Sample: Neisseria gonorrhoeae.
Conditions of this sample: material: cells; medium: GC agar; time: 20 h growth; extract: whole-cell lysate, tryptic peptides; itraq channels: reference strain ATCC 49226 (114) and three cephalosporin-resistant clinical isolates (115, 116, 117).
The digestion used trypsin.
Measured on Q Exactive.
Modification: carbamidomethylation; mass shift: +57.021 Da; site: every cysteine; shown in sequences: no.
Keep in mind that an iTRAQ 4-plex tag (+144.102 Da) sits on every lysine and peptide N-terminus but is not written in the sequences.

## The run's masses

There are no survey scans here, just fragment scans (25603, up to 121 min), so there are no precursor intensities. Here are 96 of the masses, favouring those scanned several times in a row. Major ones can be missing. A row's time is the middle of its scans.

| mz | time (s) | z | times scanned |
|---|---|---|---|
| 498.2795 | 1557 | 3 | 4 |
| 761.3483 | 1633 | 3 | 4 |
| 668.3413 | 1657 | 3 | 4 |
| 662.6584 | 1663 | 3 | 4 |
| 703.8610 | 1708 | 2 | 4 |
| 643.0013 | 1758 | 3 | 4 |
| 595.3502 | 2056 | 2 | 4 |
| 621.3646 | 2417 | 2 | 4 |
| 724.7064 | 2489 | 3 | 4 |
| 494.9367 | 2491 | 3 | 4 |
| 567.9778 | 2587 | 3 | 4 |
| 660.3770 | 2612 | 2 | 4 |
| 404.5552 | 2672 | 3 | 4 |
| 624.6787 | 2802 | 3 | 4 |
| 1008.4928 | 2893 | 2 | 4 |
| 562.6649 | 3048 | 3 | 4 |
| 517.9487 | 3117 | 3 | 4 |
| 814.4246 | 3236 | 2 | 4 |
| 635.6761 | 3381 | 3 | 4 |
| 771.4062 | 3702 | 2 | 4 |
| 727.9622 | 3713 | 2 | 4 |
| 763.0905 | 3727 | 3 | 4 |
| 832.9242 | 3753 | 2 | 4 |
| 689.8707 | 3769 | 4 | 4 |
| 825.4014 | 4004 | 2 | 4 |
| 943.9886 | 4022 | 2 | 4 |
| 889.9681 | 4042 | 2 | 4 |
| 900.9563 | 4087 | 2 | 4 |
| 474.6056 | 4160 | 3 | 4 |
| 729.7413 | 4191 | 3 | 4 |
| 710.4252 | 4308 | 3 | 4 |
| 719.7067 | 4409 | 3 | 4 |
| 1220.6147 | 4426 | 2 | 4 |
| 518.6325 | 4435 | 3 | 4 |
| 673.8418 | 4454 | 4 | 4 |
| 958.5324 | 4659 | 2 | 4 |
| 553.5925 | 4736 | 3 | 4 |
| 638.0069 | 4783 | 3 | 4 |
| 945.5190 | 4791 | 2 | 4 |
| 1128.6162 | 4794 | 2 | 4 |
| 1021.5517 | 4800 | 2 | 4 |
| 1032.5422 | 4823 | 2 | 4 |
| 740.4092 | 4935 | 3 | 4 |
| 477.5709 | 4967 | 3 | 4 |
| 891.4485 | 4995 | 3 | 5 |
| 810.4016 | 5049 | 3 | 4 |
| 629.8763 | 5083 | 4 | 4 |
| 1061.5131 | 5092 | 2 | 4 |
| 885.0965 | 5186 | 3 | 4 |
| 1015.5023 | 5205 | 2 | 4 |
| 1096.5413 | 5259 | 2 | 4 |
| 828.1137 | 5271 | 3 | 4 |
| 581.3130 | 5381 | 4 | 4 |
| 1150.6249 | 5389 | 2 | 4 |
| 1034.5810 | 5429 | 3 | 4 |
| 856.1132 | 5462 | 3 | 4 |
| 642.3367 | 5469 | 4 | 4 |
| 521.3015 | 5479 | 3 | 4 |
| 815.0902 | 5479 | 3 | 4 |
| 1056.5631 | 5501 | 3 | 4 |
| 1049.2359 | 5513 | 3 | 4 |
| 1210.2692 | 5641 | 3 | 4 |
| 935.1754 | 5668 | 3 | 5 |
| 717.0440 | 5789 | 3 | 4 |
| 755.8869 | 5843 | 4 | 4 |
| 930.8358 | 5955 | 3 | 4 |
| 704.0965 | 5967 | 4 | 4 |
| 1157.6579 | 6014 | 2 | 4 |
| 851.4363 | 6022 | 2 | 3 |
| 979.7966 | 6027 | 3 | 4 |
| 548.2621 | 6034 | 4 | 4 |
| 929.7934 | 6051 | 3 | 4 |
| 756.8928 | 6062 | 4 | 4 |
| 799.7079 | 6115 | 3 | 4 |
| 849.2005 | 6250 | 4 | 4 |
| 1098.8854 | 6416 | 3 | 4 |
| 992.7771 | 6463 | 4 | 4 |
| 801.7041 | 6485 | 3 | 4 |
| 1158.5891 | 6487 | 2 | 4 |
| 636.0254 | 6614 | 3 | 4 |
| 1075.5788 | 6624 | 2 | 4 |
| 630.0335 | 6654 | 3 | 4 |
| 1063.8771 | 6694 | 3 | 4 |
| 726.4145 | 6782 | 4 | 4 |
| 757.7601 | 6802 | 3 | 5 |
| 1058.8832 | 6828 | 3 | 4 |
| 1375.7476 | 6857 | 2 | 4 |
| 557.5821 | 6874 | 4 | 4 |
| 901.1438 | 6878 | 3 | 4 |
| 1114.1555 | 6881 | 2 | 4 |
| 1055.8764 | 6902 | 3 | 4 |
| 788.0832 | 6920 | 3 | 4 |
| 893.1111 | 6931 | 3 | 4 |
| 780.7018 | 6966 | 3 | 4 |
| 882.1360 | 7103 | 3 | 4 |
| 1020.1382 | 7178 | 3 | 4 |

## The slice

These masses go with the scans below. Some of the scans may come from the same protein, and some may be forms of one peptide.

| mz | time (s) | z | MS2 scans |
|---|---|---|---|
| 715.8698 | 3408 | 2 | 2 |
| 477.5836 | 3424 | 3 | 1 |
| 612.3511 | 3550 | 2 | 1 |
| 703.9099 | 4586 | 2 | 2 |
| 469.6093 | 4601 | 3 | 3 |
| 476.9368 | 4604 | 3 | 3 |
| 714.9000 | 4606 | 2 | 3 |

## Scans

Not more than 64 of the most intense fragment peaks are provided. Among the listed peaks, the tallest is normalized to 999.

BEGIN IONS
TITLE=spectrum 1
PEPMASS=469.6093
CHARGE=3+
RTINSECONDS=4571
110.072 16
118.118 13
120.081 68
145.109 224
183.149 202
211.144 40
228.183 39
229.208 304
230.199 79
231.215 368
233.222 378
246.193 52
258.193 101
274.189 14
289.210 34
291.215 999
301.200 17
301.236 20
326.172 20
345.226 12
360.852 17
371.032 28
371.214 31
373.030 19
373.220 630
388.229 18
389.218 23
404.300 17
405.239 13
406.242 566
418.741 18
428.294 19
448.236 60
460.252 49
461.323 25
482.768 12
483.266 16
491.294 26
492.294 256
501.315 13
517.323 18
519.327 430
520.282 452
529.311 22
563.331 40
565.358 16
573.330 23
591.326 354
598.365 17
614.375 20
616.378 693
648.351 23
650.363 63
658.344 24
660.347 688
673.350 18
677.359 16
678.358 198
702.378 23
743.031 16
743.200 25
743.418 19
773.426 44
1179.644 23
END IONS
Possible peptides:
- IDFASLPLDK (prob. 0.99)
Matched peaks: [(291.215, "y1"), (406.242, "y2"), (519.327, "y3"), (616.378, "y4"), (258.193, "b1"), (373.220, "b2"), (591.326, "b4"), (678.358, "b5"), (274.189, "y1-NH3"), (388.229, "y2-H2O"), (389.218, "y2-NH3"), (501.315, "y3-H2O"), (598.365, "y4-H2O"), (660.347, "b5-H2O"), (773.426, "b6-H2O"), (230.199, "a1"), (345.226, "a2"), (492.294, "a3"), (563.331, "a4"), (650.363, "a5"), (183.149, "internal-LP-CO"), (211.144, "internal-LP"), (326.172, "internal-PLD"), (120.081, "Imm-F"), (145.109, "whole tag")]

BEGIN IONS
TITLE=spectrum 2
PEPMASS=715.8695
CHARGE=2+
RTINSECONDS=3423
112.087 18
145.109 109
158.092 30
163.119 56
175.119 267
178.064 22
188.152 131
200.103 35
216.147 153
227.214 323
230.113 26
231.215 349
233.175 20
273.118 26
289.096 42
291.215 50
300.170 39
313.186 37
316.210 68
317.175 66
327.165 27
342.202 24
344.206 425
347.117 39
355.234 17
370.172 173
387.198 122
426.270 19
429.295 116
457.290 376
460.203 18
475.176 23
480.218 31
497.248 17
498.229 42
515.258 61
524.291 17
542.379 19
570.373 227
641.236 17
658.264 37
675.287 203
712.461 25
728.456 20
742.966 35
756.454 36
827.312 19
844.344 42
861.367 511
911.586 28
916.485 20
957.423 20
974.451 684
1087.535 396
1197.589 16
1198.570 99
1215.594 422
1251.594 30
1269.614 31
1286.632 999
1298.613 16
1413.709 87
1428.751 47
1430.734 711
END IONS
Possible peptides:
- AQILWCQPDR (prob. 0.99)
Matched peaks: [(175.119, "y1"), (387.198, "y3"), (515.258, "y4"), (675.287, "y5"), (861.367, "y6"), (974.451, "y7"), (1087.535, "y8"), (1215.594, "y9"), (216.147, "b1"), (344.206, "b2"), (457.290, "b3"), (570.373, "b4"), (756.454, "b5"), (916.485, "b6"), (158.092, "y1-NH3"), (273.118, "y2-NH3"), (370.172, "y3-NH3"), (497.248, "y4-H2O"), (498.229, "y4-NH3"), (658.264, "y5-NH3"), (844.344, "y6-NH3"), (957.423, "y7-NH3"), (1197.589, "y9-H2O"), (1198.570, "y9-NH3"), (188.152, "a1"), (316.210, "a2"), (429.295, "a3"), (542.379, "a4"), (728.456, "a5"), (1430.734, "p"), (289.096, "internal-CQ"), (300.170, "internal-LW"), (347.117, "internal-WC"), (355.234, "internal-QIL"), (460.203, "internal-LWC"), (475.176, "internal-WCQ"), (112.087, "Imm-R-NH3"), (145.109, "whole tag")]

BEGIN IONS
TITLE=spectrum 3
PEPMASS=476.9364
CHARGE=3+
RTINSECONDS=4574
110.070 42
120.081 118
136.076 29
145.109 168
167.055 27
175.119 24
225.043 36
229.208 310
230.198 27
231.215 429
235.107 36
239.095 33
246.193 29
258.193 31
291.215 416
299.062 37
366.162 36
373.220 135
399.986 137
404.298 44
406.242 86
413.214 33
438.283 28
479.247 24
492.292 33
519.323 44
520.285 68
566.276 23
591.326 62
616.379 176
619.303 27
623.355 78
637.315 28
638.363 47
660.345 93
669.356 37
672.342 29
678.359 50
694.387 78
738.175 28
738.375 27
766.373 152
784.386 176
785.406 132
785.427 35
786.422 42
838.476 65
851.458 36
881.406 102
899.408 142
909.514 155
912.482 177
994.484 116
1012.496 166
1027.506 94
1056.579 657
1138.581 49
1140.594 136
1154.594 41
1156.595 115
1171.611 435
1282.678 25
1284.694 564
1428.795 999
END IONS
Possible peptides: unidentified

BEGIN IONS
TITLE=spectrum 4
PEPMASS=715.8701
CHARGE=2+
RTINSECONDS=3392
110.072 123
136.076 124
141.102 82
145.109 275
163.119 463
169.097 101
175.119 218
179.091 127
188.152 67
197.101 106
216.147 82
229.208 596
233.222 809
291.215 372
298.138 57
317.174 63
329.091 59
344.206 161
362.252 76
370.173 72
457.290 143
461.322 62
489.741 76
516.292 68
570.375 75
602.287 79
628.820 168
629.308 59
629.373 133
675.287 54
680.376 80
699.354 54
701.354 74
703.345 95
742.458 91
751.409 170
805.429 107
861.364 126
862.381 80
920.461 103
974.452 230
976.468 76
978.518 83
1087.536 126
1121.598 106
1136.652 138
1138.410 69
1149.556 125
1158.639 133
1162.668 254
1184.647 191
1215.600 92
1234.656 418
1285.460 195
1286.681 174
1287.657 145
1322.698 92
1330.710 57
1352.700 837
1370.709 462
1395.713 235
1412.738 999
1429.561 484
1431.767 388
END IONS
Same precursor as scan 2. Recurring here: scan 2's b3, b4, y1, y5, y6, y7, y8 and y9.
Possible peptides:
- AQILWCQPDR (prob. 0.90)
Matched peaks: [(175.119, "y1"), (675.287, "y5"), (861.364, "y6"), (974.452, "y7"), (1087.536, "y8"), (1215.600, "y9"), (216.147, "b1"), (344.206, "b2"), (457.290, "b3"), (570.375, "b4"), (370.173, "y3-NH3"), (188.152, "a1"), (145.109, "whole tag")]

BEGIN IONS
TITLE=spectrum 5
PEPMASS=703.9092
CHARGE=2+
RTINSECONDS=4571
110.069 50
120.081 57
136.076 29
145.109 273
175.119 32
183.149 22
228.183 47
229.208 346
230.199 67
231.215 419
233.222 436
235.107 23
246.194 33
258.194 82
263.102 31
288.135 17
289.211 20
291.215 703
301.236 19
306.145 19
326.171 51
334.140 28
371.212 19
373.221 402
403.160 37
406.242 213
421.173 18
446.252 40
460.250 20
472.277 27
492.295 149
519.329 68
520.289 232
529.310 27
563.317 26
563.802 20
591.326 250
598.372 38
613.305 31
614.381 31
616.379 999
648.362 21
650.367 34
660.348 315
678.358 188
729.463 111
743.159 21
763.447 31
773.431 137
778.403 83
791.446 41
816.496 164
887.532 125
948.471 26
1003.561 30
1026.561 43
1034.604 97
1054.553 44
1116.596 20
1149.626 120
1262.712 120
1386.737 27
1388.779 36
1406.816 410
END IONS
Same neutral mass as scan 1, in a different charge state and at about the same time. Recurring here: scan 1's b1, b2, b4, b5, y1, y2, y3 and y4.
Possible peptides:
- IDFASLPLDK (prob. 0.99)
Matched peaks: [(291.215, "y1"), (406.242, "y2"), (519.329, "y3"), (616.379, "y4"), (729.463, "y5"), (816.496, "y6"), (887.532, "y7"), (1034.604, "y8"), (1149.626, "y9"), (258.194, "b1"), (373.221, "b2"), (520.289, "b3"), (591.326, "b4"), (678.358, "b5"), (791.446, "b6"), (1116.596, "b9"), (598.372, "y4-H2O"), (660.348, "b5-H2O"), (773.431, "b6-H2O"), (230.199, "a1"), (492.295, "a3"), (650.367, "a5"), (763.447, "a6"), (1406.816, "p"), (235.107, "internal-DF-CO"), (263.102, "internal-DF"), (288.135, "internal-FAS-H2O"), (306.145, "internal-FAS"), (326.171, "internal-PLD"), (334.140, "internal-DFA"), (421.173, "internal-DFAS"), (120.081, "Imm-F"), (145.109, "whole tag")]

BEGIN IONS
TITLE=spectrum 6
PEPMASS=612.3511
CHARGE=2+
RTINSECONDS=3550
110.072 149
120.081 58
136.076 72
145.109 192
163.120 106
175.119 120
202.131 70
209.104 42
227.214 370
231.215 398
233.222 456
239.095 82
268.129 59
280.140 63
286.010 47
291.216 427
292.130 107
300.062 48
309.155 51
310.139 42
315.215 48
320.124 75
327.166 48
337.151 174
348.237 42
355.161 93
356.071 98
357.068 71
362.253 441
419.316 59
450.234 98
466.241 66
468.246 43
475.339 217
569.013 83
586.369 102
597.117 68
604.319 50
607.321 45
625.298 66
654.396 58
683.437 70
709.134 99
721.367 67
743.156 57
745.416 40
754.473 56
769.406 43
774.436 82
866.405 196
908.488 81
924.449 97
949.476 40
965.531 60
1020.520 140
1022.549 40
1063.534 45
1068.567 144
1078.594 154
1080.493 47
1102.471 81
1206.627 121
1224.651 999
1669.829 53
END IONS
Possible peptides:
- GIYEVVVSGR at M+1 (prob. 0.70)
- another sequence or form (prob. 0.30)
Matched peaks: [(175.119, "y1"), (745.416, "y7"), (908.488, "y8"), (202.131, "b1"), (315.215, "b2"), (607.321, "b4"), (136.076, "Imm-Y"), (145.109, "whole tag")]

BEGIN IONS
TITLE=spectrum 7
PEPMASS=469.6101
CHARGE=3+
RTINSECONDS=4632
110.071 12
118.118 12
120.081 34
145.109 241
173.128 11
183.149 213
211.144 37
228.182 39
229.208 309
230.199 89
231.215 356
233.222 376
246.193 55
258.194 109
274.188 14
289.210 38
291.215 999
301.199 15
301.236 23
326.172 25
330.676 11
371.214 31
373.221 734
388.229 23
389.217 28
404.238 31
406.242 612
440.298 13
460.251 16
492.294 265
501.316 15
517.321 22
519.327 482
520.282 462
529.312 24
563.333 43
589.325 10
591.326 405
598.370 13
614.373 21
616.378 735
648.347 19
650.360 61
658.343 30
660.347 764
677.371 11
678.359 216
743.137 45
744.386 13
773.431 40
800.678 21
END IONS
The same precursor as scan 1. Recurring here: that scan's b1, b2, b4, b5, y1, y2, y3 and y4.
Possible peptides:
- IDFASLPLDK (prob. 0.99)
Matched peaks: [(291.215, "y1"), (406.242, "y2"), (519.327, "y3"), (616.378, "y4"), (258.194, "b1"), (373.221, "b2"), (591.326, "b4"), (678.359, "b5"), (274.188, "y1-NH3"), (388.229, "y2-H2O"), (389.217, "y2-NH3"), (501.316, "y3-H2O"), (598.370, "y4-H2O"), (660.347, "b5-H2O"), (773.431, "b6-H2O"), (230.199, "a1"), (492.294, "a3"), (563.333, "a4"), (650.360, "a5"), (183.149, "internal-LP-CO"), (211.144, "internal-LP"), (326.172, "internal-PLD"), (120.081, "Imm-F"), (145.109, "whole tag")]

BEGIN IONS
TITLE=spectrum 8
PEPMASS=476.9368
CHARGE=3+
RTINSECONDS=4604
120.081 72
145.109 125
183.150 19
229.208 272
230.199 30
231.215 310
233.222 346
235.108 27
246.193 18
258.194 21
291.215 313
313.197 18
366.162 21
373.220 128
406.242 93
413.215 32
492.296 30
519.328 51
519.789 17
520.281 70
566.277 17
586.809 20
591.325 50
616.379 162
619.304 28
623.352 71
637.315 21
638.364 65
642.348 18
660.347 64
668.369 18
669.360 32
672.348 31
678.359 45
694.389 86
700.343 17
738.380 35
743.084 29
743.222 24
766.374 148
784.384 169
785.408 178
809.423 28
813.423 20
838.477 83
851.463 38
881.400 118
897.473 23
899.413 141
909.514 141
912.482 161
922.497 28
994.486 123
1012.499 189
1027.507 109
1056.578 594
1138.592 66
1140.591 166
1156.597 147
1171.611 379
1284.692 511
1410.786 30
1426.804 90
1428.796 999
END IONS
Possible peptides: no peptide assigned

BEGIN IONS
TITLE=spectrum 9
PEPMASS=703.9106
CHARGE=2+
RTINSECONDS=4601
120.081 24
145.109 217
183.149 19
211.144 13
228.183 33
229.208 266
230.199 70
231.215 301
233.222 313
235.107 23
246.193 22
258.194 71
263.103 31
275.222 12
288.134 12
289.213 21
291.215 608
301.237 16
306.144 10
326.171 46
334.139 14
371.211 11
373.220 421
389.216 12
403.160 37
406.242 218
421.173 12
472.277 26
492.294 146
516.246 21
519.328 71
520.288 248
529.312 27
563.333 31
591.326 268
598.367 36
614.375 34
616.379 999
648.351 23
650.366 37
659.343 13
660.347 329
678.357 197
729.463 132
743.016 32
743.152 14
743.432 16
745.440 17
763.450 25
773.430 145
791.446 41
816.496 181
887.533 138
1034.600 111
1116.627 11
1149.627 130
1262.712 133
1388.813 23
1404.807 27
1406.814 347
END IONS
Same neutral mass as scan 1, at another charge. Shared peaks include that scan's b1, b2, b4, b5, y1, y2, y3 and y4.
Possible peptides:
- IDFASLPLDK (prob. 0.99)
Matched peaks: [(291.215, "y1"), (406.242, "y2"), (519.328, "y3"), (616.379, "y4"), (729.463, "y5"), (816.496, "y6"), (887.533, "y7"), (1034.600, "y8"), (1149.627, "y9"), (258.194, "b1"), (373.220, "b2"), (520.288, "b3"), (591.326, "b4"), (678.357, "b5"), (791.446, "b6"), (389.216, "y2-NH3"), (598.367, "y4-H2O"), (660.347, "b5-H2O"), (773.430, "b6-H2O"), (230.199, "a1"), (492.294, "a3"), (563.333, "a4"), (650.366, "a5"), (763.450, "a6"), (1406.814, "p"), (183.149, "internal-LP-CO"), (211.144, "internal-LP"), (235.107, "internal-DF-CO"), (263.103, "internal-DF"), (288.134, "internal-FAS-H2O"), (306.144, "internal-FAS"), (326.171, "internal-PLD"), (334.139, "internal-DFA"), (421.173, "internal-DFAS"), (120.081, "Imm-F"), (145.109, "whole tag")]

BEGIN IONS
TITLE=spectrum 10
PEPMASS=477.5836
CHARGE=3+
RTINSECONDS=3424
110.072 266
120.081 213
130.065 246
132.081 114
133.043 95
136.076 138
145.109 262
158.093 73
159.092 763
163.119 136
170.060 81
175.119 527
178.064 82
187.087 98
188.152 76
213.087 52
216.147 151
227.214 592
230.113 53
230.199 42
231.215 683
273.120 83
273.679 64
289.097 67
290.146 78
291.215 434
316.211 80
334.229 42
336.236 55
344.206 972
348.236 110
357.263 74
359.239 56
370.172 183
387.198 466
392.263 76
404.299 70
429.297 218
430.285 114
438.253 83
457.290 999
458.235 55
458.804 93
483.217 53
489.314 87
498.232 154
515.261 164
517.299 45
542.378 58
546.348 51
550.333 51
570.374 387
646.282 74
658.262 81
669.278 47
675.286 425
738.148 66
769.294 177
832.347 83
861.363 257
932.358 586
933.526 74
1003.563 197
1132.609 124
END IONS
The same neutral mass as scan 4, in a different charge state. The peaks in common include scan 4's b1, b2, b3, b4, y1, y5 and y6.
Possible peptides:
- AQILWCQPDR (prob. 0.99)
Matched peaks: [(175.119, "y1"), (290.146, "y2"), (387.198, "y3"), (515.261, "y4"), (675.286, "y5"), (861.363, "y6"), (216.147, "b1"), (344.206, "b2"), (457.290, "b3"), (570.374, "b4"), (158.093, "y1-NH3"), (273.120, "y2-NH3"), (370.172, "y3-NH3"), (498.232, "y4-NH3"), (658.262, "y5-NH3"), (188.152, "a1"), (316.211, "a2"), (429.297, "a3"), (542.378, "a4"), (213.087, "internal-PD"), (289.097, "internal-CQ"), (133.043, "Imm-C(cam)"), (159.092, "Imm-W"), (145.109, "whole tag")]

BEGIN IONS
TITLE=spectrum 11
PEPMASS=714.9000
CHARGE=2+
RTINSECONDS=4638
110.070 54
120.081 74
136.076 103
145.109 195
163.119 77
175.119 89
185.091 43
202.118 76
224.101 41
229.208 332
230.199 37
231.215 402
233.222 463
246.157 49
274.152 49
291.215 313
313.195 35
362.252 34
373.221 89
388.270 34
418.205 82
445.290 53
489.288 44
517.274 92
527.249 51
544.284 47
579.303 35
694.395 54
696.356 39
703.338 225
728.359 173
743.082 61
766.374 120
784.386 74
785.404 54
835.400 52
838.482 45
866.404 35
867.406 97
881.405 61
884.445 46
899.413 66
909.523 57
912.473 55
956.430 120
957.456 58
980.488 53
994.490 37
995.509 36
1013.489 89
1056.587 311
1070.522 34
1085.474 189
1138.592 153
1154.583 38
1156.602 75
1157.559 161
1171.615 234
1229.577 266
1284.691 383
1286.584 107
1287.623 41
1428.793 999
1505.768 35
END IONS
Relative to scan 9, the neutral mass is about 21.98 Da heavier. Recurring here: that scan's b2 and y1. Shifted by that mass: that scan's y6 to 838.482, y7 to 909.523, y8 to 1056.587, y9 to 1171.615.
Possible peptides:
- IDFASLPLDK with a sodium ion in place of a proton (+21.982 Da) (unlocalised) (prob. 0.80)
- another sequence or form (prob. 0.20)
Matched peaks: [(291.215, "y1"), (838.482, "y6"), (909.523, "y7"), (1056.587, "y8"), (1171.615, "y9"), (373.221, "b2"), (1138.592, "b9"), (1154.583, "y9-NH3"), (230.199, "a1"), (1428.793, "p"), (120.081, "Imm-F"), (145.109, "whole tag")]

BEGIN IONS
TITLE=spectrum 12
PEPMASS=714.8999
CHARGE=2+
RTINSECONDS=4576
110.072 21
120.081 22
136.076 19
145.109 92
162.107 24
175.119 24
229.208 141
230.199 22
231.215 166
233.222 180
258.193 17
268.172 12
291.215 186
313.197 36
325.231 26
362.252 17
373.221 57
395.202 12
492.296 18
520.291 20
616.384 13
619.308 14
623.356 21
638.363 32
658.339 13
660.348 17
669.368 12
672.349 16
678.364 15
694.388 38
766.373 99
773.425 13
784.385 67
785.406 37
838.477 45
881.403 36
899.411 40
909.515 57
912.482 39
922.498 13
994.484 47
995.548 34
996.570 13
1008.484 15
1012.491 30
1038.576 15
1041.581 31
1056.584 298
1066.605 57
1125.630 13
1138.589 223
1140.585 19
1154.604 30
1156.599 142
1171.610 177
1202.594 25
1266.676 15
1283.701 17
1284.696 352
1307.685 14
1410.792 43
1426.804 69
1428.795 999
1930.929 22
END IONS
Relative to scan 7, the neutral mass is about 21.98 Da heavier. The peaks in common include scan 7's b1, b2, b5 and y1. Shifted by that mass: that scan's y4 to 638.363.
Possible peptides:
- IDFASLPLDK + a sodium ion in place of a proton (+21.982 Da) (site open) (prob. 0.90)
Matched peaks: [(291.215, "y1"), (638.363, "y4"), (838.477, "y6"), (909.515, "y7"), (1056.584, "y8"), (1171.610, "y9"), (258.193, "b1"), (373.221, "b2"), (520.291, "b3"), (678.364, "b5"), (1138.589, "b9"), (1038.576, "y8-H2O"), (660.348, "b5-H2O"), (230.199, "a1"), (492.296, "a3"), (1428.795, "p"), (120.081, "Imm-F"), (145.109, "whole tag")]

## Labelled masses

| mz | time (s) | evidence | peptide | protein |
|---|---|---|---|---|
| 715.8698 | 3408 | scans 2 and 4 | AQILWCQPDR | Thiol:disulfide interchange protein (A0A1D3H4Q3) |
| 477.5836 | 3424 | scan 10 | AQILWCQPDR | Thiol:disulfide interchange protein (A0A1D3H4Q3) |
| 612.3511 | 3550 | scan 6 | GIYEVVVSGR at M+1 (uncertain) | Thiol:disulfide interchange protein (A0A1D3H4Q3), if the peptide is right |
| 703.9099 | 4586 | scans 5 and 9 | IDFASLPLDK | Thiol:disulfide interchange protein (A0A1D3H4Q3) |
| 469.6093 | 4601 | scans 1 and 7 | IDFASLPLDK | Thiol:disulfide interchange protein (A0A1D3H4Q3) |
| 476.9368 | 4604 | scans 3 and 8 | unlabelled | - |
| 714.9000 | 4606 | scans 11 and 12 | IDFASLPLDK and a sodium ion in place of a proton (+21.982 Da), position not fixed by the fragments | Thiol:disulfide interchange protein (A0A1D3H4Q3) |

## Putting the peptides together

- Scans 1, 2, 4, 5, 7, 9, 10 and 12: 2 peptides of Thiol:disulfide interchange protein (dsbC_2, A0A1D3H4Q3). These scans cover residues 118-127 and 184-193 of its 261 residues. Scans 6 and 11 may belong here too.